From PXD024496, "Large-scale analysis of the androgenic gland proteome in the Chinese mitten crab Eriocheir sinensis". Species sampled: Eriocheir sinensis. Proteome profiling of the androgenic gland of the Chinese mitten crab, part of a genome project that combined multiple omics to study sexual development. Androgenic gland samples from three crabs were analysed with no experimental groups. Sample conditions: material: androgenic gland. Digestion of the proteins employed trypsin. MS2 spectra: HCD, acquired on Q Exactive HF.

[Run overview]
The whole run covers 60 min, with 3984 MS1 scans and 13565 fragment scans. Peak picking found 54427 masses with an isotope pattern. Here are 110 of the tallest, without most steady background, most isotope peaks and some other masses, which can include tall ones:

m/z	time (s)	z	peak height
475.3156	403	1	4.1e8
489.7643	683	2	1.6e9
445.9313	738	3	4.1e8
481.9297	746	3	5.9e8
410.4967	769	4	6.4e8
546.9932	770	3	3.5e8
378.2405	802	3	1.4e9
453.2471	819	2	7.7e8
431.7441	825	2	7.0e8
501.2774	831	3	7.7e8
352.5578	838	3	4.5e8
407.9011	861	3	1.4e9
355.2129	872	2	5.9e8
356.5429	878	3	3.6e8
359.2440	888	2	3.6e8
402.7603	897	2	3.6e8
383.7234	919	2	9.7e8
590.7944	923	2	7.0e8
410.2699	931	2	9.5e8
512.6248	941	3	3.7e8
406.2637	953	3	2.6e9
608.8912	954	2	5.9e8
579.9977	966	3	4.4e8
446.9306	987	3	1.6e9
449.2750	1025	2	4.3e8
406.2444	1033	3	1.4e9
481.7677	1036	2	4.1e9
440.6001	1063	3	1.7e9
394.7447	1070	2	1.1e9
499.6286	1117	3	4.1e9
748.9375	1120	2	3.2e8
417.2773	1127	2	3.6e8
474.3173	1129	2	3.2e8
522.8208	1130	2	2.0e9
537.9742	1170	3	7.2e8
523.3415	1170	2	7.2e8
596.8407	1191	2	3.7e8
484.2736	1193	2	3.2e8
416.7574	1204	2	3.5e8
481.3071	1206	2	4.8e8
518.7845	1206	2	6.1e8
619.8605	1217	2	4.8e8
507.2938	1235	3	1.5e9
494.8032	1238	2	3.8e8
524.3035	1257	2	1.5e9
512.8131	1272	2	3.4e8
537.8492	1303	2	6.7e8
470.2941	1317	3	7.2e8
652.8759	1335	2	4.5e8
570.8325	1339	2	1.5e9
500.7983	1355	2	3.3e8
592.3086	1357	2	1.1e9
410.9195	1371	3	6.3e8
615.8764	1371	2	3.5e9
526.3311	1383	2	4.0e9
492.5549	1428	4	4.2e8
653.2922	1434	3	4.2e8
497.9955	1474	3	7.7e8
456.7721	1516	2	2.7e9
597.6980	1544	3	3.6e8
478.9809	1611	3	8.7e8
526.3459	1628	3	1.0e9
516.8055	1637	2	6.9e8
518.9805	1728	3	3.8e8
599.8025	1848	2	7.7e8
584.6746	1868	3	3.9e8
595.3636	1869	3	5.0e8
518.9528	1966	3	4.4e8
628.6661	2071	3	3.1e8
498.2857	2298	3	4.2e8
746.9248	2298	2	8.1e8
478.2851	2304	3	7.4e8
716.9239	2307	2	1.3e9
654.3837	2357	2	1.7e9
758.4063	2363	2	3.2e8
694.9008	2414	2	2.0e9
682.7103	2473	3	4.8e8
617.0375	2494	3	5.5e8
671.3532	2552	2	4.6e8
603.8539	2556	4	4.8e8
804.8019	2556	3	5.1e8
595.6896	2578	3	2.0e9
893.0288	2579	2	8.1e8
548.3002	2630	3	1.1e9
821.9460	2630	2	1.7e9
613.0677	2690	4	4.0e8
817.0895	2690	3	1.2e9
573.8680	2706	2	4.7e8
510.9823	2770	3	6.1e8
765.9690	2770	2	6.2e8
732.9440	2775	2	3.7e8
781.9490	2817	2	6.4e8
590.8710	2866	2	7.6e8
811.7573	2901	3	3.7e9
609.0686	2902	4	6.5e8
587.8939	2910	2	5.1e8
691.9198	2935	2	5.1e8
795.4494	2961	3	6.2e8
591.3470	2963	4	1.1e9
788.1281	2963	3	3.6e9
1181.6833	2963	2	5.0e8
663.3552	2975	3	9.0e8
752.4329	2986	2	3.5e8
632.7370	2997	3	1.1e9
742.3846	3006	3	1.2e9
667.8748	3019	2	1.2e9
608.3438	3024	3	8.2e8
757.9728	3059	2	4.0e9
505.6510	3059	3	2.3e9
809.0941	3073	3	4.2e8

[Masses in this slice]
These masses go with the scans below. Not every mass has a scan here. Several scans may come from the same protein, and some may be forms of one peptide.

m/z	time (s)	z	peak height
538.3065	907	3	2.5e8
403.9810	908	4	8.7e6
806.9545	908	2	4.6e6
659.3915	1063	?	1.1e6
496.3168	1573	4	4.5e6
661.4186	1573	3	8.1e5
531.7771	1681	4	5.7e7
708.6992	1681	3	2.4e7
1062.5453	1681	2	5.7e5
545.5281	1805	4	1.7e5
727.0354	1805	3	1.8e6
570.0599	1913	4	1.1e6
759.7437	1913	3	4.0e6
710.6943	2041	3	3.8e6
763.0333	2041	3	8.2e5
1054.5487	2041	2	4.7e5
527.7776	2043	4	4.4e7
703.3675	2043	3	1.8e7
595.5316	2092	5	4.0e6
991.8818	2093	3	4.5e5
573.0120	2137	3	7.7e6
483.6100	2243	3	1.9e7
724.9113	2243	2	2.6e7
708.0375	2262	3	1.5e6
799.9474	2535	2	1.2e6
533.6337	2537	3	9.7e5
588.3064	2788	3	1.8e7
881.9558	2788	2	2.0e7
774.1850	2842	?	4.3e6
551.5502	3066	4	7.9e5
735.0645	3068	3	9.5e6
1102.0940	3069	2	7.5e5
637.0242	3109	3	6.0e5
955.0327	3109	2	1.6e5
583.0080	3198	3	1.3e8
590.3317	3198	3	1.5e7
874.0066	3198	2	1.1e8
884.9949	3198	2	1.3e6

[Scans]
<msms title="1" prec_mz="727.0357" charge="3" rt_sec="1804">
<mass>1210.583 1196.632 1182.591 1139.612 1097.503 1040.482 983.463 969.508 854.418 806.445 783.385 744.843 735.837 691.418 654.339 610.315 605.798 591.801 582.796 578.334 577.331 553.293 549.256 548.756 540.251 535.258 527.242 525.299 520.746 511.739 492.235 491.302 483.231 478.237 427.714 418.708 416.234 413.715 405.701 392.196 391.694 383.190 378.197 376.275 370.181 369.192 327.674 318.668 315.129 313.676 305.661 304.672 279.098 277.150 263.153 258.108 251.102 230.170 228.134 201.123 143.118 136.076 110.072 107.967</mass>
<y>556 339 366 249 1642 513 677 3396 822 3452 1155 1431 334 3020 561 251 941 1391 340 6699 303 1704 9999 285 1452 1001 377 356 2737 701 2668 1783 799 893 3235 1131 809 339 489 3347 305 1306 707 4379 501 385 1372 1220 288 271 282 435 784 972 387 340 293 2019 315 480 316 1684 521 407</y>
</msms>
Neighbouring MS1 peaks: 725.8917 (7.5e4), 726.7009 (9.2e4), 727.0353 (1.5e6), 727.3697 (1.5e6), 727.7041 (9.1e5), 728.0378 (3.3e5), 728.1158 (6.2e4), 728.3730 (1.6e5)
Proposed peptide: (+229.16)-GEHTEAEGGIYDISN(+0.98)K(+229.16) (99%)
Assigned peaks: b9 2+ at 549.256; y3 at 578.334; y1 at 376.275; y5 at 806.445; y6 at 969.508; b5 2+ at 392.196; b6 2+ at 427.714; y4 at 691.418; b8 2+ at 520.746; b7 2+ at 492.235; whole tag at 230.170; y2 at 491.302; b3 at 553.293; imm. Y at 136.076; b9 at 1097.503; b9-H2O 2+ at 540.251; b12 2+ at 744.843; b4 2+ at 327.674; b5-H2O 2+ at 383.190; b4-H2O 2+ at 318.668; b5 at 783.385; b6-H2O 2+ at 418.708; b3 2+ at 277.150; b10 2+ at 605.798; b6 at 854.418; b2 at 416.234; b7-H2O 2+ at 483.231; internal YD at 279.098; b8-H2O 2+ at 511.739; b7 at 983.463; b4 at 654.339; b10 at 1210.583; imm. H at 110.072; b8 at 1040.482; internal IS at 201.123; a10 at 1182.591; a3 at 525.299; internal AEG at 258.108; y9 at 1196.632; b12-H2O 2+ at 735.837; internal GGI at 228.134; internal YD-CO at 251.102; internal AEGG at 315.129; y8 at 1139.612

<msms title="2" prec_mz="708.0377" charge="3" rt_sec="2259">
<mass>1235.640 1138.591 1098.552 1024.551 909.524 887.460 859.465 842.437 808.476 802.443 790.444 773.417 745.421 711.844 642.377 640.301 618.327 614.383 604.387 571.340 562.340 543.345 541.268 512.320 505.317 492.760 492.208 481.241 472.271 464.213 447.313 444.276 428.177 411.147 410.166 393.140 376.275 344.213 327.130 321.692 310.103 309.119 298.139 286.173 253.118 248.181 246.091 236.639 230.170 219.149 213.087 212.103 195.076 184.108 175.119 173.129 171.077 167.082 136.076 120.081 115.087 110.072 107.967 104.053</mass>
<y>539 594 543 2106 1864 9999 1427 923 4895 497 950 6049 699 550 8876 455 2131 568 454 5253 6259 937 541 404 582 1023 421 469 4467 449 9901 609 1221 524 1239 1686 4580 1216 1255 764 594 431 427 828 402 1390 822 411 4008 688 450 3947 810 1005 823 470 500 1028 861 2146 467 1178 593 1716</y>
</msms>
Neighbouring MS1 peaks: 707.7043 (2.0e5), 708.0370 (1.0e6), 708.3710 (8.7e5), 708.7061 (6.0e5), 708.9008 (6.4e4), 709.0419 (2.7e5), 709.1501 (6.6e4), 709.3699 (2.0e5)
Proposed peptide: (+229.16)-NQVAMNPNN(+0.98)TVFDAK(+229.16) (98%)
Assigned peaks: b6 at 887.460; y2 at 447.313; b4 at 642.377; y3 at 562.340; b5 at 773.417; b3 at 571.340; y5 at 808.476; y1 at 376.275; b2 at 472.271; whole tag at 230.170; internal NP at 212.103; imm. F at 120.081; y9 2+ at 618.327; y7 at 1024.551; y6 at 909.524; imm. M at 104.053; a6 at 859.465; internal PNN(+0.98) at 327.130; internal PNN(+0.98)T at 428.177; b1 at 344.213; internal NP-CO at 184.108; a3 at 543.345; internal MN at 246.091; a5 at 745.421; a2 at 444.276; y8 at 1138.591; a4 at 614.383; b8 at 1098.552; y9 at 1235.640

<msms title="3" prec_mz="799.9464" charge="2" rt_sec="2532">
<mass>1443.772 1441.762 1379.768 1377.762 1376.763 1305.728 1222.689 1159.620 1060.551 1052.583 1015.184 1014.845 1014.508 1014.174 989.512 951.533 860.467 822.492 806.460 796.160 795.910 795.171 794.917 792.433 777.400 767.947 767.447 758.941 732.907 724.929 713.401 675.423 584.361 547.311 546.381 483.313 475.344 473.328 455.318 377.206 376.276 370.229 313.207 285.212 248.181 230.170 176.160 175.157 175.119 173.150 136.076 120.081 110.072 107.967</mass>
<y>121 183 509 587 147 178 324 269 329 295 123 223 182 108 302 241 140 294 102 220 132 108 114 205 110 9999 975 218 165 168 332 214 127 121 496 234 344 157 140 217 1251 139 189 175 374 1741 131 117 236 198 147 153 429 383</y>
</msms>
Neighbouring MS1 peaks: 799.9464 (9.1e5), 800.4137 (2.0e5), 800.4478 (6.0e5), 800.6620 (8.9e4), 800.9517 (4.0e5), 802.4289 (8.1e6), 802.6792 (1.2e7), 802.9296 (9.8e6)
Proposed peptide: (+229.16)-M(+15.99)GLTEFQ(+0.98)AVK(+229.16) (99%)
Assigned peaks: p-CH4SO 2+ at 767.947; whole tag at 230.170; y1 at 376.276; y3 at 546.381; y2 at 475.344; b5-CH4SO at 713.401; b8-CH4SO at 1060.551; y9 at 1222.689; b7-CH4SO at 989.512; y7 at 1052.583; y5 at 822.492; b9-CH4SO at 1159.620; y6 at 951.533; b3-CH4SO at 483.313; b1 at 377.206; y4 at 675.423; imm. F at 120.081; b6-CH4SO at 860.467; b2-CH4SO at 370.229; b4-CH4SO at 584.361; b3 at 547.311; b5 at 777.400

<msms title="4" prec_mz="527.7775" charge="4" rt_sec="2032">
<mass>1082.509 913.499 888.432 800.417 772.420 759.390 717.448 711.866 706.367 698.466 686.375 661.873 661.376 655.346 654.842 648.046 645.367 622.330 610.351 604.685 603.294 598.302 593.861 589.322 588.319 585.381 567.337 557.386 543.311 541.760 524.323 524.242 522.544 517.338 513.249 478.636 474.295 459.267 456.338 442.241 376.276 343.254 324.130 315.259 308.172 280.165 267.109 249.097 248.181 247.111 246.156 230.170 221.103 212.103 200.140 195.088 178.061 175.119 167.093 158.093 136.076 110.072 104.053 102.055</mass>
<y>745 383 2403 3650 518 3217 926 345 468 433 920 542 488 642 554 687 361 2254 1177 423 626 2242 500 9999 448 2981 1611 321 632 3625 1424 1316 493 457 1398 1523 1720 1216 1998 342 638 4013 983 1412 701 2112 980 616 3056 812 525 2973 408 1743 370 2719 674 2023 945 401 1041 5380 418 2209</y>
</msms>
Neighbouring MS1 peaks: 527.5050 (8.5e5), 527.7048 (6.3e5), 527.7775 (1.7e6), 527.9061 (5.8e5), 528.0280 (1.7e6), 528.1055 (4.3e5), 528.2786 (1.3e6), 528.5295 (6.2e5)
Proposed peptide: (+229.16)-IMDPNIIGHEHYNVAR (99%)
Assigned peaks: b3 at 589.322; imm. H at 110.072; b1 at 343.254; b5 at 800.417; y9 2+ at 541.760; y6 at 759.390; whole tag at 230.170; internal GH at 195.088; y7 at 888.432; y5 at 622.330; y10 2+ at 598.302; imm. E at 102.055; y1 at 175.119; internal PN at 212.103; b2 at 474.295; a1 at 315.259; y8 2+ at 513.249; y4 at 459.267; imm. Y at 136.076; internal GHE at 324.130; internal HE at 267.109; internal GH-CO at 167.093; b4 at 686.375; y9 at 1082.509; internal IGH at 308.172; y11 2+ isotope at 655.346; internal HE-H2O at 249.097; y11 2+ at 654.842; y2 at 246.156; a5 at 772.420; imm. M at 104.053; y1-NH3 at 158.093; b6 at 913.499; y12 2+ at 711.866; y4-NH3 at 442.241

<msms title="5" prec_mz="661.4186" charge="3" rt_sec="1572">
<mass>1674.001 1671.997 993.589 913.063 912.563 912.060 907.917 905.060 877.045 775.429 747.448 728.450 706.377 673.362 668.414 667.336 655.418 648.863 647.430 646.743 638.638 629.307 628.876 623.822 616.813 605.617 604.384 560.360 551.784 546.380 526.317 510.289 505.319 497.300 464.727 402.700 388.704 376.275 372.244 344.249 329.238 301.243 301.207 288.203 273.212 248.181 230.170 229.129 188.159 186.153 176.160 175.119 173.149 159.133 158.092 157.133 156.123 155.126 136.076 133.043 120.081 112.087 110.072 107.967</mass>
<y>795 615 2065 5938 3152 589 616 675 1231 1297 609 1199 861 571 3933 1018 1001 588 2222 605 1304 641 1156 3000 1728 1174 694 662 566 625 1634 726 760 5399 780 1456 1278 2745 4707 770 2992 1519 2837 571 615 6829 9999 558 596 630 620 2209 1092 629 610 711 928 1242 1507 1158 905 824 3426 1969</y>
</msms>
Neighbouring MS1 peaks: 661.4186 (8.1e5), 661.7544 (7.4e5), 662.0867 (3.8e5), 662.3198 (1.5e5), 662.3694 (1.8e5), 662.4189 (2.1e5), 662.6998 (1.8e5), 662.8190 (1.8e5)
Proposed peptide: (+229.16)-K(+229.16)FEK(+229.16)DTGIK(+229.16) (90%)
Assigned peaks: whole tag at 230.170; b5 2+ at 668.414; y1 at 376.275; y4 at 647.430; p-H2O 3+ at 655.418; imm. F at 120.081; y6 2+ at 560.360; y3 at 546.380; b7 2+ at 747.448

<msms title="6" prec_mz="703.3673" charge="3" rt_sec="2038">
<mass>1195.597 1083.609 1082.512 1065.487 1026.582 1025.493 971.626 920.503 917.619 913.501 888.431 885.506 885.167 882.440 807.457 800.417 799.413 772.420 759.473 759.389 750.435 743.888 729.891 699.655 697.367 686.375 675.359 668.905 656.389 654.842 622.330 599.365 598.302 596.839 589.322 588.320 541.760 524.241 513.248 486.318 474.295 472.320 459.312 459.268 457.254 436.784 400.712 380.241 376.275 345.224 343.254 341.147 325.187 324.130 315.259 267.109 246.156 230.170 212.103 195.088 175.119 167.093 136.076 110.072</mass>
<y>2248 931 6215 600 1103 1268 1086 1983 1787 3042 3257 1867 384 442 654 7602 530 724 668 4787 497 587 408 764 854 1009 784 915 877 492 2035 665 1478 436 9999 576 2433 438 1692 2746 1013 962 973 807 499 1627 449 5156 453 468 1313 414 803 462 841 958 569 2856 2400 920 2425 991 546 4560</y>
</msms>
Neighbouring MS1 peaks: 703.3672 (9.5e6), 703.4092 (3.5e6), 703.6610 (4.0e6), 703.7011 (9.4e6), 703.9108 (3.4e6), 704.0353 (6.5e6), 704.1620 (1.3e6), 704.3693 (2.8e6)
The same neutral mass as scan 4, in a different charge state and at about the same time. Shared peaks include that scan's y5, y6, y7, y8 2+, y9, y9 2+, y10 2+ and y11 2+.
Proposed peptide: (+229.16)-IMDPNIIGHEHYNVAR (99%)
Assigned peaks: b3 at 589.322; b5 at 800.417; y9 at 1082.512; y6 at 759.389; imm. H at 110.072; y7 at 888.431; b6 at 913.501; whole tag at 230.170; y9 2+ at 541.760; y1 at 175.119; internal PN at 212.103; y10 at 1195.597; y5 at 622.330; a6 at 885.506; y8 2+ at 513.248; y10 2+ at 598.302; b1 at 343.254; y8 at 1025.493; b7 at 1026.582; b2 at 474.295; b4 at 686.375; internal GH-CO at 167.093; internal HE at 267.109; b8 at 1083.609; internal GH at 195.088; p-H2O 3+ at 697.367; a1 at 315.259; y4 at 459.268; internal PNI at 325.187; b10 2+ at 675.359; a5 at 772.420; y9-NH3 at 1065.487; b11 2+ at 743.888; y2 at 246.156; imm. Y at 136.076; y11 2+ at 654.842; y3 at 345.224; internal GHE at 324.130; b13 2+ at 882.440

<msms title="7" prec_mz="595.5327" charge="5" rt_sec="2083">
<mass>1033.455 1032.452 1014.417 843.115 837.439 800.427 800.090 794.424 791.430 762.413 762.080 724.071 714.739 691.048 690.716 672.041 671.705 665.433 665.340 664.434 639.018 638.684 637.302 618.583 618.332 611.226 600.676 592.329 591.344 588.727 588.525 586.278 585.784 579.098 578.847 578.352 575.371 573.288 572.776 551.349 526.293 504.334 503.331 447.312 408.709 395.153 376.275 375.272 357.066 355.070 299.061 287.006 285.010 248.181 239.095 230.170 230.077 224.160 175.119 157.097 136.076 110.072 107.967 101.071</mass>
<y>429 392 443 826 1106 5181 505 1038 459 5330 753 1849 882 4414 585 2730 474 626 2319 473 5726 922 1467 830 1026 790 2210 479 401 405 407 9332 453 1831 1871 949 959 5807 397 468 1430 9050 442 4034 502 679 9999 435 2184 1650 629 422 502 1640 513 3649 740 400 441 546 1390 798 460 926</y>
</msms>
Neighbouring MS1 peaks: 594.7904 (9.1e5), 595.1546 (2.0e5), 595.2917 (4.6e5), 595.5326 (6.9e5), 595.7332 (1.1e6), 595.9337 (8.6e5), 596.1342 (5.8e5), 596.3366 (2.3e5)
Proposed peptide: (+229.16)-YEN(+0.98)GK(+229.16)YDIK(+229.16)DVGVDNAGAK(+229.16) (95%)
Assigned peaks: y1 at 376.275; y3 at 504.334; b10 3+ at 639.018; b14 3+ at 762.413; b15 3+ at 800.427; b12 3+ at 691.048; y2 at 447.312; whole tag at 230.170; b11 3+ at 672.041; b7 2+ at 665.340; b9 3+ at 600.676; b13 3+ at 724.071; b3 at 637.302; b5 2+ at 526.293; imm. Y at 136.076; y4 at 575.371; internal GK(+229.16)Y at 578.352; b17 3+ at 843.115; internal DN at 230.077; internal VG at 157.097; y2 2+ at 224.160

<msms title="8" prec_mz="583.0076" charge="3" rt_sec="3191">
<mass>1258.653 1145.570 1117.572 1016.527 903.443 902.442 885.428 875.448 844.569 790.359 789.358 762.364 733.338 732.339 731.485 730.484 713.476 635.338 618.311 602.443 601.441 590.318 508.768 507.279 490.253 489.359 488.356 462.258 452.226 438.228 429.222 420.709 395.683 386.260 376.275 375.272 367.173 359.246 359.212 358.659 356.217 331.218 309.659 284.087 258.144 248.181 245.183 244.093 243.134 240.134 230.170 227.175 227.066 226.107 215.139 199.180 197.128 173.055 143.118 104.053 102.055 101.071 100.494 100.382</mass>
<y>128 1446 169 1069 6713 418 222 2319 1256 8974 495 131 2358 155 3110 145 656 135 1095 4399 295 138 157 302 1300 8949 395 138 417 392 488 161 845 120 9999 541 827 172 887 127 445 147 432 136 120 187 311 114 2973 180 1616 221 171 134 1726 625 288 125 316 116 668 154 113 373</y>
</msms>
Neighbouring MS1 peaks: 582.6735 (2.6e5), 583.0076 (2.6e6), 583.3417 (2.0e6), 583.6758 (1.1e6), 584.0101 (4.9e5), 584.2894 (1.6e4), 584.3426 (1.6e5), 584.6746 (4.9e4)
Proposed peptide: (+229.16)-EMQDGILELIK(+229.16) (99%)
Assigned peaks: y1 at 376.275; b5 at 790.359; y2 at 489.359; b6 at 903.443; y3 at 602.443; y4 at 731.485; internal LE at 243.134; b4 at 733.338; a6 at 875.448; internal LE-CO at 215.139; whole tag at 230.170; b8 at 1145.570; b2 at 490.253; y5 at 844.569; b3 at 618.311; b7 at 1016.527; b1 at 359.212; imm. E at 102.055; y4-H2O at 713.476; internal IL-CO at 199.180; internal ILE at 356.217; y2 2+ at 245.183; b6-H2O at 885.428; internal IL at 227.175; y1-NH3 at 359.246; a8 at 1117.572; imm. Q at 101.071; a1 at 331.218; a2 at 462.258; a3 at 590.318; a5 at 762.364; b9 at 1258.653; internal DG at 173.055; imm. M at 104.053; internal QD at 244.093

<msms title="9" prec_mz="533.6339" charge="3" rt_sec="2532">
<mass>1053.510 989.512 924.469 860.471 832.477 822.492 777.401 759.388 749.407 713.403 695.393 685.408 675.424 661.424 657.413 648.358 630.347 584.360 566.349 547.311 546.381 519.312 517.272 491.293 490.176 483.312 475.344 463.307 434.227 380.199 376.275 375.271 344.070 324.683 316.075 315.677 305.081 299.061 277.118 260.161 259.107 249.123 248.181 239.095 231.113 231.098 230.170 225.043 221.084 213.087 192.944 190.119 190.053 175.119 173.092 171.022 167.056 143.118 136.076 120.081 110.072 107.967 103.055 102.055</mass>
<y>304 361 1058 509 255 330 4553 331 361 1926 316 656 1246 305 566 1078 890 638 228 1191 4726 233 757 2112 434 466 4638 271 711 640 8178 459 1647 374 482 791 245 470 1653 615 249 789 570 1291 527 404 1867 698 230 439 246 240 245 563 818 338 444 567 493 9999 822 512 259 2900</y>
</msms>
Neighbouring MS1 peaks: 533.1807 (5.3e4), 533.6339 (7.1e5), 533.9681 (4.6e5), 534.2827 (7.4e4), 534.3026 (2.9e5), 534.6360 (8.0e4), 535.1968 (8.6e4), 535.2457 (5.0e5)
The same neutral mass as scan 3, in a different charge state and at about the same time. Shared peaks include scan 3's b3, b5, y1, y2, y3, y4 and y5.
Proposed peptide: (+229.16)-M(+15.99)GLTEFQ(+0.98)AVK(+229.16) (99%)
Assigned peaks: imm. F at 120.081; y1 at 376.275; y3 at 546.381; y2 at 475.344; b5 at 777.401; imm. E at 102.055; b5-CH4SO at 713.403; whole tag at 230.170; internal EF at 277.118; y4 at 675.424; b3 at 547.311; b4 at 648.358; b6 at 924.469; b4-H2O at 630.347; internal EF-CO at 249.123; b2 at 434.227; b4-CH4SO at 584.360; y4-H2O at 657.413; b6-CH4SO at 860.471; b3-CH4SO at 483.312; internal TE-H2O at 213.087; internal TE at 231.098; b7-CH4SO at 989.512; a5 at 749.407; b5-H2O at 759.388; y5 at 822.492; b7 at 1053.510; internal EF-H2O at 259.107; a3 at 519.312

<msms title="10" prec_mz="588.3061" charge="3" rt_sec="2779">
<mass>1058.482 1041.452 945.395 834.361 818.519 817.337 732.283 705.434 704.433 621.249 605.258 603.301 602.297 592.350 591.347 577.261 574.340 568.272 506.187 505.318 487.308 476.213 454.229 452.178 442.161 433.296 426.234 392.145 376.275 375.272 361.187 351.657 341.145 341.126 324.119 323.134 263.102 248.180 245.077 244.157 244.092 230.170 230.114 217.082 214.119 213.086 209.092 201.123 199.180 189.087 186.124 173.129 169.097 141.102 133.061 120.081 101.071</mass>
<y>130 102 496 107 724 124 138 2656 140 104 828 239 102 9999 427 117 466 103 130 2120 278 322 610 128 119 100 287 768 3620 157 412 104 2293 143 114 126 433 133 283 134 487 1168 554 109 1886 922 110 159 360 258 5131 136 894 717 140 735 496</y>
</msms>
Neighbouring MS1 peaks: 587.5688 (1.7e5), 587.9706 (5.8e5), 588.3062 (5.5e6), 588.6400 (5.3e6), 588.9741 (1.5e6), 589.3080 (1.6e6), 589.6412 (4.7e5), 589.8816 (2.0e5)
Proposed peptide: NVFDEPDQLISEK(+229.16) (99%)
Assigned peaks: y3 at 592.350; a2 at 186.124; y1 at 376.275; y4 at 705.434; internal PDQ at 341.145; y2 at 505.318; b2 at 214.119; whole tag at 230.170; internal PD at 213.086; b5 at 605.258; internal FDE at 392.145; imm. F at 120.081; y5 at 818.519; internal PDQL at 454.229; b8 at 945.395; imm. Q at 101.071; internal DQ at 244.092; y3-H2O at 574.340; internal FD at 263.102; b3 at 361.187; b4 at 476.213; internal DE at 245.077; y2-H2O at 487.308; internal SE-CO at 189.087; internal IS at 201.123; internal IS-CO at 173.129; y2-H2O 2+ at 244.157; b9 at 1058.482; b7 at 817.337; a5 at 577.261; internal SE at 217.082; b9-NH3 at 1041.452

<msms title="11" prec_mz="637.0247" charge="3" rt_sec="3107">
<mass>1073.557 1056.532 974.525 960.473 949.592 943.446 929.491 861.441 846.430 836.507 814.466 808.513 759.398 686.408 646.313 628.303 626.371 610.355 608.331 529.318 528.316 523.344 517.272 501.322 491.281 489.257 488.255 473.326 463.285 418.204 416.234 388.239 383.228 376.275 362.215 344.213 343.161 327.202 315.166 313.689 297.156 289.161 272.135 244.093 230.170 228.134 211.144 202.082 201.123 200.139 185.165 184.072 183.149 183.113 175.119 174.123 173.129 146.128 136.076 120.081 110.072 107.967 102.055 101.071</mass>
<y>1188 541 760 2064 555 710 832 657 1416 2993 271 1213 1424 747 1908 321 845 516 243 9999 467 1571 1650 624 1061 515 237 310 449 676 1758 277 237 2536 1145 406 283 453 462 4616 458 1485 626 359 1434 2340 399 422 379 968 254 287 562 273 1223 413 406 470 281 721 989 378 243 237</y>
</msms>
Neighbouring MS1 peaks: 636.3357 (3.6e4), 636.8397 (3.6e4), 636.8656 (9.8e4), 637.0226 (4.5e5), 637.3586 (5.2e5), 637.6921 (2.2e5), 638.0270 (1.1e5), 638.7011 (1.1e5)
Proposed peptide: (+229.16)-GELPPILNSLEVENR (99%)
Assigned peaks: b3 at 529.318; b6 at 836.507; internal LN at 228.134; y8 at 960.473; y5 at 646.313; b2 at 416.234; y4 at 517.272; y2 at 289.161; whole tag at 230.170; y6 at 759.398; y7 at 846.430; y1 at 175.119; a6 at 808.513; y9 at 1073.557; internal LN-CO at 200.139; b4 at 626.371; y8-NH3 at 943.446; y3 at 418.204; y2-NH3 at 272.135; a3 at 501.322; internal LP-CO at 183.149; b7 at 949.592; y9-NH3 at 1056.532; internal LNS at 315.166; internal LNS-H2O at 297.156; internal NS at 202.082; internal SL-CO at 173.129; internal LP at 211.144; internal SL at 201.123; internal EN at 244.093; y5-H2O at 628.303; internal NS-H2O at 184.072; internal VEN at 343.161; a2 at 388.239; internal SL-H2O at 183.113; imm. E at 102.055

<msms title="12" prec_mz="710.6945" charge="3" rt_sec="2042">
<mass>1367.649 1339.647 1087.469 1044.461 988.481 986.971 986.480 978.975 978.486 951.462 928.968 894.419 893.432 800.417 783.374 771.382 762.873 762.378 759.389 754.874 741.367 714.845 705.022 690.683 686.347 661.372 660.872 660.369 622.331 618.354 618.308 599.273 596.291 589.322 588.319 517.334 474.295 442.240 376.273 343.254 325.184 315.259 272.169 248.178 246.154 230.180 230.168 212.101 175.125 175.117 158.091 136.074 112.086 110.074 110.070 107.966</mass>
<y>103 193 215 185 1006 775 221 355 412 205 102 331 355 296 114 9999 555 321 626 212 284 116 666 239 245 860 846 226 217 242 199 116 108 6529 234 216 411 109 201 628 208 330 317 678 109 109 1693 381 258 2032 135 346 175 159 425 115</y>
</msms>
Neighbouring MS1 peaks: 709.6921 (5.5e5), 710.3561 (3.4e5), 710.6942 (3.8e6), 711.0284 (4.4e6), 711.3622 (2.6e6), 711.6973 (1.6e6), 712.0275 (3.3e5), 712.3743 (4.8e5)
Compared with scan 4, this peptide measures about 21.98 Da heavier. Shared peaks include scan 4's b1, b2, b3, b5, y1, y2, y5 and y6.
Proposed peptide: (+229.16)-IMDPNIIGHEHYNVAR and a sodium ion in place of a proton (+21.982 Da), position not fixed by the fragments (90%)
Assigned peaks: y13 2+ at 771.382; b3 at 589.322; y1 at 175.117; whole tag at 230.168; p-NH3 3+ at 705.022; b1 at 343.254; y6 at 759.389; y13-NH3 2+ at 762.873; imm. H at 110.070; b15 2+ at 978.486; b2 at 474.295; b13 2+ at 893.432; imm. Y at 136.074; y15 2+ at 894.419; a1 at 315.259; y13-H2O 2+ at 762.378; b5 at 800.417; b10 2+ at 686.347; y5 at 622.331; y9-NH3 at 1087.469; b11 2+ at 754.874; internal PNI at 325.184; imm. R-NH3 at 112.086; y1-NH3 at 158.091; y2 at 246.154; y4-NH3 at 442.240

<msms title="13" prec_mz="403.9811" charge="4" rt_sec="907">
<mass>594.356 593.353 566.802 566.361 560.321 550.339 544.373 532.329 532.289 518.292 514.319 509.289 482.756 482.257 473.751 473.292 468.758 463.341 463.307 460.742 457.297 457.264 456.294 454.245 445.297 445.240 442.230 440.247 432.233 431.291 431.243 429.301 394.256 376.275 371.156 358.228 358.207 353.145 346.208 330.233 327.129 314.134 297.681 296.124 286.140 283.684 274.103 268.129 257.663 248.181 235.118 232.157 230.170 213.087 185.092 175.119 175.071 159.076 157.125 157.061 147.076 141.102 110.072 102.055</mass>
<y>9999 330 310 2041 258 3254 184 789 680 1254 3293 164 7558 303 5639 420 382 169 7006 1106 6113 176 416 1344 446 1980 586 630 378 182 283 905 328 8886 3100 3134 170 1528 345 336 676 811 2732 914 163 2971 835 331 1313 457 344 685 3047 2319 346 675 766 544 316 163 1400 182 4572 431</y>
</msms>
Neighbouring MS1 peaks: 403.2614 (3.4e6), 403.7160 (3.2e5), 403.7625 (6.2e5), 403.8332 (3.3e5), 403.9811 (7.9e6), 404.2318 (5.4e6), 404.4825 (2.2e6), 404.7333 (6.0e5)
Proposed peptide: (+229.16)-QVHPDTGVSSK(+229.16) (99%)
Assigned peaks: b3 at 594.356; y1 at 376.275; b7 2+ at 482.756; y2 at 463.307; b2 at 457.297; b7-H2O 2+ at 473.751; imm. H at 110.072; y3 at 550.339; b1 at 358.228; internal PDTG at 371.156; whole tag at 230.170; b3 2+ at 297.681; internal PD at 213.087; a3 at 566.361; b6-H2O 2+ at 445.240; internal SS-CO at 147.076; b6 2+ at 454.245; internal PDT-H2O at 296.124; a2 at 429.301; internal DTG at 274.103; internal PDT at 314.134; y3-H2O at 532.329; internal SS at 175.071; y2 2+ at 232.157; b8 2+ at 532.289; internal TG at 159.076; y2-H2O at 445.297; internal PD-CO at 185.092; b4 2+ at 346.208; internal HP at 235.118; a1 at 330.233; b9-H2O 2+ at 566.802; internal SS-H2O at 157.061

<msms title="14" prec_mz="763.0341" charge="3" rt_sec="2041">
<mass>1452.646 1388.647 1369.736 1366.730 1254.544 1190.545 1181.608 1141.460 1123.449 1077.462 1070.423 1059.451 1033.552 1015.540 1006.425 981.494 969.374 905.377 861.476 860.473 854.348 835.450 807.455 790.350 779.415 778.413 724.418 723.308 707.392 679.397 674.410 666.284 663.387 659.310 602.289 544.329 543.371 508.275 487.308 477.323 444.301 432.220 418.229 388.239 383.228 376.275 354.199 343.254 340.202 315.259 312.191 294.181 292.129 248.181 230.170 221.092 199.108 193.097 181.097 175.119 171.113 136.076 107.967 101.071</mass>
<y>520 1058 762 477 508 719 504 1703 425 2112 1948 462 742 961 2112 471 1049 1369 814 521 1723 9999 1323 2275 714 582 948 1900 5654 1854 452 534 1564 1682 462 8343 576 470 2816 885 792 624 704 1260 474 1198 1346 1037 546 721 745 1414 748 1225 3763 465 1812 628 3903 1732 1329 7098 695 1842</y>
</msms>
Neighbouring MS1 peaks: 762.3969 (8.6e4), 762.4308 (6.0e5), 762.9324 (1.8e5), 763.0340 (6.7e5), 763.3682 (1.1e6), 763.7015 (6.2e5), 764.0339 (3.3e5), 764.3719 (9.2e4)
Proposed peptide: (+229.16)-SAVGYQPTLATDMGSM(+15.99)QER (99%)
Assigned peaks: b6 at 835.450; b4 at 544.329; imm. Y at 136.076; b5 at 707.392; internal PT-H2O at 181.097; whole tag at 230.170; b3 at 487.308; y7-CH4SO at 790.350; y9-CH4SO at 1006.425; y10-CH4SO at 1077.462; y9 at 1070.423; y6 at 723.308; a5 at 679.397; imm. Q at 101.071; internal PT at 199.108; y1 at 175.119; y7 at 854.348; y10 at 1141.460; y6-CH4SO at 659.310; internal PTL-H2O at 294.181; y8-CH4SO at 905.377; internal AV at 171.113; a6 at 807.455; b2 at 388.239; y13-CH4SO at 1388.647; y8 at 969.374; b8-H2O at 1015.540; internal YQ at 292.129; internal PTL at 312.191; b8 at 1033.552; y11-CH4SO at 1190.545; internal GY-CO at 193.097; y3 at 432.220; y5 at 666.284; y13 at 1452.646; y11 at 1254.544; internal PTLA at 383.228; internal GY at 221.092; y5-CH4SO at 602.289; y10-H2O at 1123.449

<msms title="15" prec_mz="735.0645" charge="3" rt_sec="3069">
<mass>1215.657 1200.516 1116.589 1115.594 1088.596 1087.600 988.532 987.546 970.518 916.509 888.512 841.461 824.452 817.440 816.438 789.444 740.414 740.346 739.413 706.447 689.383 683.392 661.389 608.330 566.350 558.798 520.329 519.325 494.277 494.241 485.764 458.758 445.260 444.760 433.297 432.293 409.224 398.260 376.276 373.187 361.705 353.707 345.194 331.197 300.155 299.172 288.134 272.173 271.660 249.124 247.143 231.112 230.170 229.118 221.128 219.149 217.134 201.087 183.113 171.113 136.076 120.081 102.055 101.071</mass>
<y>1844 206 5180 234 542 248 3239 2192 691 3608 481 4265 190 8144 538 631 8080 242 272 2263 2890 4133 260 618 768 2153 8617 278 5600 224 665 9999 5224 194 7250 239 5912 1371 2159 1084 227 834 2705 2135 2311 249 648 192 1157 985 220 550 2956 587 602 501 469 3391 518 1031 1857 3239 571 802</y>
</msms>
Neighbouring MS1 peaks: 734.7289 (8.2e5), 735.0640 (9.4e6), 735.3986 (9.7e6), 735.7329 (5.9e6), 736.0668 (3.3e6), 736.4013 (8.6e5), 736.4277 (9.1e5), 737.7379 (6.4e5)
Proposed peptide: (+229.16)-SQPFQVAEVFTGYSGK(+229.16) (99%)
Assigned peaks: y3 at 520.329; b5 at 817.440; y5 at 740.414; y2 at 433.297; b2 at 445.260; b8 at 1116.589; y6 at 841.461; y4 at 683.392; b6 at 916.509; internal AE at 201.087; imm. F at 120.081; y7 at 988.532; whole tag at 230.170; b4 at 689.383; internal VAE at 300.155; b7 at 987.546; y1 at 376.276; imm. Y at 136.076; b9 at 1215.657; internal QPF at 373.187; internal VA at 171.113; internal FT at 249.124; imm. Q at 101.071; b7-NH3 at 970.518; y7-H2O 2+ at 485.764; a5 at 789.444; internal FT-CO at 221.128; internal EV at 229.118; imm. E at 102.055; internal FT-H2O at 231.112; a8 at 1088.596; internal VF-CO at 219.149; a6 at 888.512; a4 at 661.389; internal QVA at 299.172; y8 at 1087.600; y5-H2O 2+ at 361.705; internal VF at 247.143

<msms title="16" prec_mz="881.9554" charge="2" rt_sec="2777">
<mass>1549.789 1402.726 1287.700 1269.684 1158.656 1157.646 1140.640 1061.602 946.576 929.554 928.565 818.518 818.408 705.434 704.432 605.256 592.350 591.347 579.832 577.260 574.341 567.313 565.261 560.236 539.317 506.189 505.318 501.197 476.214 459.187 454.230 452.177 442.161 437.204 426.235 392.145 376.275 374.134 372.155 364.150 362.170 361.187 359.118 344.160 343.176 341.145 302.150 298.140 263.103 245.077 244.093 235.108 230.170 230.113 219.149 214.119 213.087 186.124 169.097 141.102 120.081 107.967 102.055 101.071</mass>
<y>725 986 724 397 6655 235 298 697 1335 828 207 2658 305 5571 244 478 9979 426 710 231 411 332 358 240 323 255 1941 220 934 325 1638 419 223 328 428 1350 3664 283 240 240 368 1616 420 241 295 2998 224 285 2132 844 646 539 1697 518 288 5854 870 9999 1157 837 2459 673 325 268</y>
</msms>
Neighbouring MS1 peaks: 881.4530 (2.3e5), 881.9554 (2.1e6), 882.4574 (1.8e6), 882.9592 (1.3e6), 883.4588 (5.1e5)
The same neutral mass as scan 10, at another charge and at about the same time. Shared peaks include that scan's b3, b4, b5, y1, y2, y3, y4 and y5.
Proposed peptide: NVFDEPDQLISEK(+229.16) (99%)
Assigned peaks: a2 at 186.124; y3 at 592.350; y8 at 1158.656; b2 at 214.119; y4 at 705.434; y1 at 376.275; internal PDQ at 341.145; y5 at 818.518; imm. F at 120.081; internal FD at 263.103; y2 at 505.318; whole tag at 230.170; internal PDQL at 454.230; b3 at 361.187; internal FDE at 392.145; y6 at 946.576; y10 at 1402.726; b4 at 476.214; internal PD at 213.087; internal DE at 245.077; y6-NH3 at 929.554; y11 at 1549.789; y9 at 1287.700; y8 2+ at 579.832; y7 at 1061.602; internal DQ at 244.093; internal FD-CO at 235.108; b5 at 605.256; y3-H2O at 574.341; y9-H2O at 1269.684; internal VFD at 362.170; internal PDQLI at 567.313; imm. E at 102.055; b4-NH3 at 459.187; y8-H2O at 1140.640; b3-H2O at 343.176; internal FDE-H2O at 374.134; imm. Q at 101.071; b3-NH3 at 344.160; a5 at 577.260; y6-H2O at 928.565

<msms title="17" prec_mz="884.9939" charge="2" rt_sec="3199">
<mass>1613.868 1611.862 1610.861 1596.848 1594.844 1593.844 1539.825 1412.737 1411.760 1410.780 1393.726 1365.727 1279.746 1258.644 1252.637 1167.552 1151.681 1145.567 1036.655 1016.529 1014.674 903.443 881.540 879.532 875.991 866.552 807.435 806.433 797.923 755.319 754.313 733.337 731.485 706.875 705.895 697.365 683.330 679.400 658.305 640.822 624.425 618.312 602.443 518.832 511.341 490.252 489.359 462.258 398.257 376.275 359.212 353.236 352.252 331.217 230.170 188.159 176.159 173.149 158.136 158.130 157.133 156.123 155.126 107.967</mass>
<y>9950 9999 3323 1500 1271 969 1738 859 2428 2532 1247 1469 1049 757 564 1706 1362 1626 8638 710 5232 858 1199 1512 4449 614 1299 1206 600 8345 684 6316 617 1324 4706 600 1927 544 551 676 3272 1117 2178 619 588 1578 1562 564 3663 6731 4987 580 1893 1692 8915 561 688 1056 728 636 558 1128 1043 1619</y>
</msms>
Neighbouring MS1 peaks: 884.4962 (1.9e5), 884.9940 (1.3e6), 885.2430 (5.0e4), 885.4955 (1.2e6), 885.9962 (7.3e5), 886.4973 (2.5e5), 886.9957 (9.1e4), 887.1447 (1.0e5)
Compared with scan 8, the neutral mass is about 21.97 Da heavier. The peaks in common include that scan's b2, b3, b4, b6, b7, y1, y2 and y3. Moved by the same mass: scan 8's b8 to 1167.552, y5 to 866.552.
Proposed peptide: (+229.16)-EMQDGILELIK(+229.16) plus a sodium ion in place of a proton (+21.982 Da), site not determined (90%)
Assigned peaks: whole tag at 230.170; y7 at 1036.655; y1 at 376.275; b4 at 733.337; b1 at 359.212; y10 2+ at 705.895; p-H2O 2+ at 875.991; y10 at 1410.780; y3 at 602.443; b8 at 1167.552; a1 at 331.217; b2 at 490.252; y2 at 489.359; a10 at 1365.727; y8 at 1151.681; b10 at 1393.726; b3 at 618.312; y9 at 1279.746; b6 at 903.443; b7 at 1016.529; y7 2+ at 518.832; y5 at 866.552; a2 at 462.258

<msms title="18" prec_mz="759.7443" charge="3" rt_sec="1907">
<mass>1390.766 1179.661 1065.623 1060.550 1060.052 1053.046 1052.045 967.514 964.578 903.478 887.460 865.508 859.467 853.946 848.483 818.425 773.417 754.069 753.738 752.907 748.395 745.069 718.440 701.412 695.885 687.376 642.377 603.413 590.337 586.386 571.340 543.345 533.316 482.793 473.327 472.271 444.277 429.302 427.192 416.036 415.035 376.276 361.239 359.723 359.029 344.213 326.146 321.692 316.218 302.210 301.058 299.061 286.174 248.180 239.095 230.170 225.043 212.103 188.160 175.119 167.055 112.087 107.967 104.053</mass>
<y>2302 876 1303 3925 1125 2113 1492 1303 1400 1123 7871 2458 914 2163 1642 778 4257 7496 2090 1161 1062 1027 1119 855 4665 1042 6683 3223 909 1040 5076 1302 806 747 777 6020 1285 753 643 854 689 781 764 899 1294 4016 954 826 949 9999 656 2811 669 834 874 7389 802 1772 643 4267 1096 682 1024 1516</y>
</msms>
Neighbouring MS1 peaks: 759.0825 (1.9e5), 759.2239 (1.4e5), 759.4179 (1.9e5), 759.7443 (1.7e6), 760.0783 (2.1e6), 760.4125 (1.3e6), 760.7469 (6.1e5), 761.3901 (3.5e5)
Against scan 2, the neutral mass is about 155.12 Da heavier. The peaks in common include that scan's b1, b2, b3, b4, b5 and b6. Moved by the same mass, divided by the ion's charge: scan 2's y7 to 1179.661 (y8 here), y9 to 1390.766 (y10 here), y9 2+ to 695.885 (y10 2+ here).
Proposed peptide: (+229.16)-NQVAMNPNNTVFDAK(+229.16)R (99%)
Assigned peaks: y3 2+ at 302.210; b6 at 887.460; p-NH3 3+ at 754.069; whole tag at 230.170; b4 at 642.377; b2 at 472.271; b3 at 571.340; y10 2+ at 695.885; y1 at 175.119; b5 at 773.417; b1 at 344.213; y3 at 603.413; y5 at 865.508; y10 at 1390.766; y13 2+ at 853.946; p-H2O 3+ at 753.738; internal NP at 212.103; y5-NH3 at 848.483; imm. M at 104.053; y6 at 964.578; y15 2+ at 967.514; y7 at 1065.623; a3 at 543.345; a2 at 444.277; y11 2+ at 752.907; y14 2+ at 903.478; y4 at 718.440; y10-NH3 2+ at 687.376; y3-NH3 at 586.386; internal NPN at 326.146; a1 at 316.218; a6 at 859.467; y8 2+ at 590.337; y4 2+ at 359.723; y8 at 1179.661; y4-NH3 at 701.412; y7 2+ at 533.316; y12 2+ at 818.425; internal AK(+229.16) at 429.302; y6 2+ at 482.793; imm. R-NH3 at 112.087; internal PNNT at 427.192

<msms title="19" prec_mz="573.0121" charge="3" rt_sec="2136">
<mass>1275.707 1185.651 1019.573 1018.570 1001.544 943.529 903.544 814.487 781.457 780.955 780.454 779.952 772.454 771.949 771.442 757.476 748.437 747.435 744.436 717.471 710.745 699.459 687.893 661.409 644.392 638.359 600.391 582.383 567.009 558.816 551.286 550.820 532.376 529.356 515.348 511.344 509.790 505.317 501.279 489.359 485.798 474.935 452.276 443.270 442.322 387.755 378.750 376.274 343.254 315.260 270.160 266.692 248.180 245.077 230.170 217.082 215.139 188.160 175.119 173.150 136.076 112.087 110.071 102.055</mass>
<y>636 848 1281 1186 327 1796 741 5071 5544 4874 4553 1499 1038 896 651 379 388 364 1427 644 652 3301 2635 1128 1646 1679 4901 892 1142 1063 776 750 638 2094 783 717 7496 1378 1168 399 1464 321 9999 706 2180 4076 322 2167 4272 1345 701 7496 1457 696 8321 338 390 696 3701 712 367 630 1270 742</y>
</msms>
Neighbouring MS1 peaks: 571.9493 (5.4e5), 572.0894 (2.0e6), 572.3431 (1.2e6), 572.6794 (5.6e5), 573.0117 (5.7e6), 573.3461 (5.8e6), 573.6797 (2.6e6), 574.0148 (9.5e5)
Proposed peptide: (+229.16)-LVSAVN(+0.98)EIEK(+229.16)R (99%)
Assigned peaks: y5 2+ at 452.276; whole tag at 230.170; y2 2+ at 266.692; y6 2+ at 509.790; b6 at 814.487; b4 at 600.391; b1 at 343.254; y4 2+ at 387.755; y1 at 175.119; b5 at 699.459; y10 2+ at 687.893; b2 at 442.322; b3 at 529.356; b7 at 943.529; y9 2+ at 638.359; y3-NH3 at 644.392; a1 at 315.260; y6 isotope at 1019.573; y6 at 1018.570; y6-NH3 2+ at 501.279; p-H2O 3+ at 567.009; b4-H2O at 582.383; b9 at 1185.651; y2-NH3 at 515.348; imm. E at 102.055; y5 at 903.544; b3-H2O at 511.344; y5-H2O 2+ at 443.270; internal N(+0.98)E at 245.077; y2 at 532.376; y9 at 1275.707; imm. R-NH3 at 112.087; y4-NH3 at 757.476; internal N(+0.98)E-CO at 217.082; y6-NH3 at 1001.544; y4-H2O 2+ at 378.750

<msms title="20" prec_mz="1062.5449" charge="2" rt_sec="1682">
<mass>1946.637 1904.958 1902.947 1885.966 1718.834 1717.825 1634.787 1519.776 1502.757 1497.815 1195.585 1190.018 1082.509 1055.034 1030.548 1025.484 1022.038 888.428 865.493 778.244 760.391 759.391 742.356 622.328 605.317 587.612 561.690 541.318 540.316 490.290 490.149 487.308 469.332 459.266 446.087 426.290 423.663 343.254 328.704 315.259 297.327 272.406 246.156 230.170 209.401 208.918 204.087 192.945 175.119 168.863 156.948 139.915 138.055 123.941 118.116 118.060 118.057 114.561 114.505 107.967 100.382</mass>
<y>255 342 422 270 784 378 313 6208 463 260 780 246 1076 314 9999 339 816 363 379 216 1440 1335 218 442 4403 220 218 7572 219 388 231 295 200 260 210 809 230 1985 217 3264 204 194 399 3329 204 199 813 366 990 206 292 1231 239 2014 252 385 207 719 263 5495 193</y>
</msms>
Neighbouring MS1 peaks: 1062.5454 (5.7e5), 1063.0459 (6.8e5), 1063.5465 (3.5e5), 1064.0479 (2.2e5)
Relative to scan 4, the neutral mass is about 15.99 Da heavier. The peaks in common include scan 4's b1, y1, y2, y4, y5, y6, y7 and y9. Shifted by that mass: that scan's b2 to 490.290, b3 to 605.317.
Proposed peptide: (+229.16)-IM(+15.99)DPNIIGHEHYNVAR (99%)
Assigned peaks: p-CH4SO 2+ at 1030.548; b3-CH4SO at 541.318; y13 at 1519.776; b3 at 605.317; whole tag at 230.170; a1 at 315.259; b1 at 343.254; y13 2+ at 760.391; y6 at 759.391; y9 at 1082.509; y1 at 175.119; b2-CH4SO at 426.290; y10 at 1195.585; b11 at 1502.757; y5 at 622.328; y2 at 246.156; b2 at 490.290; b6-CH4SO at 865.493; y7 at 888.428; y8 at 1025.484; y14 at 1634.787; b15-CH4SO at 1885.966; y4 at 459.266; y6-NH3 at 742.356

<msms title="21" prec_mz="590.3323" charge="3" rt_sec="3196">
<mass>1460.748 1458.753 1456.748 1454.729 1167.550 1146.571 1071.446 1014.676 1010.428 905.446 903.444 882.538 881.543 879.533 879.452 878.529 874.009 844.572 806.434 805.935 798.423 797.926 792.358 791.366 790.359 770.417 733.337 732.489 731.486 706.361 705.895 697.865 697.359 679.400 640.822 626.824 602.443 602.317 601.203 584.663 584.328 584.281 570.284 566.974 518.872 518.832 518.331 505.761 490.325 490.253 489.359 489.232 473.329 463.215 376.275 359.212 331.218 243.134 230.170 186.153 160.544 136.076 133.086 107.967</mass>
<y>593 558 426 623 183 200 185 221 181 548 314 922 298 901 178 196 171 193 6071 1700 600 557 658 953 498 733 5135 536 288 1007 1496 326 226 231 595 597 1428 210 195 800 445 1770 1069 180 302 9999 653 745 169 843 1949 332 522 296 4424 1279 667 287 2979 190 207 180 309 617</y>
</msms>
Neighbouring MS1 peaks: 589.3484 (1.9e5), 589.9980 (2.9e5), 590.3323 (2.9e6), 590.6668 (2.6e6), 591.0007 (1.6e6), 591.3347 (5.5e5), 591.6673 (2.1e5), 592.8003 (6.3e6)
Same neutral mass as scan 17, at another charge and at about the same time. Shared peaks include scan 17's b4, b6, b8, y1, y2, y3, y7 2+ and y10 2+.
Proposed peptide: (+229.16)-EMQDGILELIK(+229.16) + a sodium ion in place of a proton (+21.982 Da) (site open) (90%)
Assigned peaks: y7 2+ at 518.832; b4 at 733.337; y1 at 376.275; whole tag at 230.170; y2 at 489.359; y10 2+ at 705.895; y3 at 602.443; b1 at 359.212; b2 at 490.253; p-NH3 3+ at 584.663; a1 at 331.218; b5 at 790.359; p-H2O 3+ at 584.328; b6 at 903.444; b8 at 1167.550; y6 2+ at 490.325

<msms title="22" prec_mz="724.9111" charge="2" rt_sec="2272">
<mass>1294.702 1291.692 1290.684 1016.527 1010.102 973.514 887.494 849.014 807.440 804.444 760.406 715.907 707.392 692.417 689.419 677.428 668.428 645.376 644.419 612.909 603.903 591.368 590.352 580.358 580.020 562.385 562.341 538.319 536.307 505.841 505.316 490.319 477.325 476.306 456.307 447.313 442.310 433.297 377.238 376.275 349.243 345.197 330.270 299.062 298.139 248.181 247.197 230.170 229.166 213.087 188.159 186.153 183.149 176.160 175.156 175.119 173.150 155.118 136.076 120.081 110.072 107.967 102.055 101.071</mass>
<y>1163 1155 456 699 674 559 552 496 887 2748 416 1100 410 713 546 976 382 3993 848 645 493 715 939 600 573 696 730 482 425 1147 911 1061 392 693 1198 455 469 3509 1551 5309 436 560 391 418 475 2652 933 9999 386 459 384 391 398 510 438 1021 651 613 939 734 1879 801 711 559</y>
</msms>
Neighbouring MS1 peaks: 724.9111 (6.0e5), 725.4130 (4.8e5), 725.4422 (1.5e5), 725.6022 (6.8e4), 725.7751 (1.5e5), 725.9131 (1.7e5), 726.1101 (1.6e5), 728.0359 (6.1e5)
Proposed peptide: (+229.16)-FVNVDPDGK(+229.16) (99%)
Assigned peaks: whole tag at 230.170; y1 at 376.275; y4 at 645.376; y2 at 433.297; b5 at 804.444; b1 at 377.238; p-H2O 2+ at 715.907; b3 at 590.352; imm. F at 120.081; b7 at 1016.527; b2 at 476.306; y7 at 973.514; b4 at 689.419; a1 at 349.243; y5 at 760.406

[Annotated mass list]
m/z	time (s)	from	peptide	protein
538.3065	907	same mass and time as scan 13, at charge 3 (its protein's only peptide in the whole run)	(+229.16)-QVHPDTGVSSK(+229.16)	Histone H2B (A0A0N7G737) (rests on one peptide)
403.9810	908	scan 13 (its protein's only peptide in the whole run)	(+229.16)-QVHPDTGVSSK(+229.16)	Histone H2B (A0A0N7G737) (rests on one peptide)
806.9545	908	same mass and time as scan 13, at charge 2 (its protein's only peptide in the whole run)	(+229.16)-QVHPDTGVSSK(+229.16)	Histone H2B (A0A0N7G737) (rests on one peptide)
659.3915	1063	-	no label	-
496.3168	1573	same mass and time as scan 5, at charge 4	(+229.16)-K(+229.16)FEK(+229.16)DTGIK(+229.16)	malE
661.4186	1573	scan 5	(+229.16)-K(+229.16)FEK(+229.16)DTGIK(+229.16)	malE
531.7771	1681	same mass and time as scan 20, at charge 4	(+229.16)-IM(+15.99)DPNIIGHEHYNVAR	ATPase
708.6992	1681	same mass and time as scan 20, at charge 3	(+229.16)-IM(+15.99)DPNIIGHEHYNVAR	ATPase
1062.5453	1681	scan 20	(+229.16)-IM(+15.99)DPNIIGHEHYNVAR	ATPase
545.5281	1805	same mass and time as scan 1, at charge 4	(+229.16)-GEHTEAEGGIYDISN(+0.98)K(+229.16)	Arginine kinase (Q9NH48)
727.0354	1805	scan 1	(+229.16)-GEHTEAEGGIYDISN(+0.98)K(+229.16)	Arginine kinase (Q9NH48)
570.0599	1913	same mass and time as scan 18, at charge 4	(+229.16)-NQVAMNPNNTVFDAK(+229.16)R	HSP70
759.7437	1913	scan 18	(+229.16)-NQVAMNPNNTVFDAK(+229.16)R	HSP70
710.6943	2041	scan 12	(+229.16)-IMDPNIIGHEHYNVAR and a sodium ion in place of a proton (+21.982 Da), position not fixed by the fragments	ATPase
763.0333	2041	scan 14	(+229.16)-SAVGYQPTLATDMGSM(+15.99)QER	ATPase
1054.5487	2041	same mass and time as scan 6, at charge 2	(+229.16)-IMDPNIIGHEHYNVAR	ATPase
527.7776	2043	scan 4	(+229.16)-IMDPNIIGHEHYNVAR	ATPase
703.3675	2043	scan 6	(+229.16)-IMDPNIIGHEHYNVAR	ATPase
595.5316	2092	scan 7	(+229.16)-YEN(+0.98)GK(+229.16)YDIK(+229.16)DVGVDNAGAK(+229.16)	malE
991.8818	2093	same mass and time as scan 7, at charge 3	(+229.16)-YEN(+0.98)GK(+229.16)YDIK(+229.16)DVGVDNAGAK(+229.16)	malE
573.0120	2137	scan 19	(+229.16)-LVSAVN(+0.98)EIEK(+229.16)R	Arginine kinase (Q9NH48)
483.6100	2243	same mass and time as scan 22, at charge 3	(+229.16)-FVNVDPDGK(+229.16)	Arginine kinase (Q9NH48)
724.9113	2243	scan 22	(+229.16)-FVNVDPDGK(+229.16)	Arginine kinase (Q9NH48)
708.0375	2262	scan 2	(+229.16)-NQVAMNPNN(+0.98)TVFDAK(+229.16)	HSP70
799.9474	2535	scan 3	(+229.16)-M(+15.99)GLTEFQ(+0.98)AVK(+229.16)	Arginine kinase (Q9NH48)
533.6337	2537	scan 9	(+229.16)-M(+15.99)GLTEFQ(+0.98)AVK(+229.16)	Arginine kinase (Q9NH48)
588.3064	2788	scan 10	NVFDEPDQLISEK(+229.16)	Triosephosphate isomerase (E2IQA7)
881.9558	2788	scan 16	NVFDEPDQLISEK(+229.16)	Triosephosphate isomerase (E2IQA7)
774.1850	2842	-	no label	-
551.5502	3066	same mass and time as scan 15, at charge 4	(+229.16)-SQPFQVAEVFTGYSGK(+229.16)	ATPase
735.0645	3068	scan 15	(+229.16)-SQPFQVAEVFTGYSGK(+229.16)	ATPase
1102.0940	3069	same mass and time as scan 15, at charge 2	(+229.16)-SQPFQVAEVFTGYSGK(+229.16)	ATPase
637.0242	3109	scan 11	(+229.16)-GELPPILNSLEVENR	ATPase
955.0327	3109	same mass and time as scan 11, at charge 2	(+229.16)-GELPPILNSLEVENR	ATPase
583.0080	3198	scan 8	(+229.16)-EMQDGILELIK(+229.16)	Arginine kinase (Q9NH48)
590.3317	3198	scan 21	(+229.16)-EMQDGILELIK(+229.16) with a sodium ion in place of a proton (+21.982 Da); the site is not settled	Arginine kinase (Q9NH48)
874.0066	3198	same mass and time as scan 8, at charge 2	(+229.16)-EMQDGILELIK(+229.16)	Arginine kinase (Q9NH48)
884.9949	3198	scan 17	(+229.16)-EMQDGILELIK(+229.16), carrying a sodium ion in place of a proton (+21.982 Da) at an undetermined site	Arginine kinase (Q9NH48)

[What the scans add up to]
- Scans 1, 3, 8, 9, 17, 19, 21 and 22: 5 peptides of Arginine kinase (Q9NH48, Eriocheir sinensis). These scans cover residues 110-118, 246-256, 313-328 and 331-351 of its 357 residues.
- Scans 2 and 18: 2 peptides of Heat shock 70 kDa protein cognate 4 (HSP70, B5AMI7, Eriocheir sinensis). These scans cover residues 57-72 of its 650 residues.
- Scans 4, 6, 11, 12, 14, 15 and 20: 4 peptides of ATP synthase subunit beta (ATPase, A0AAF0Z413, Eriocheir sinensis). These scans cover residues 74-88, 324-342, 404-419 and 462-477 of its 525 residues.
- Scans 5 and 7: 2 peptides of Maltose/maltodextrin-binding periplasmic protein (malE, P0AEX9, Escherichia coli). These scans cover residues 52-60 and 197-215 of its 396 residues.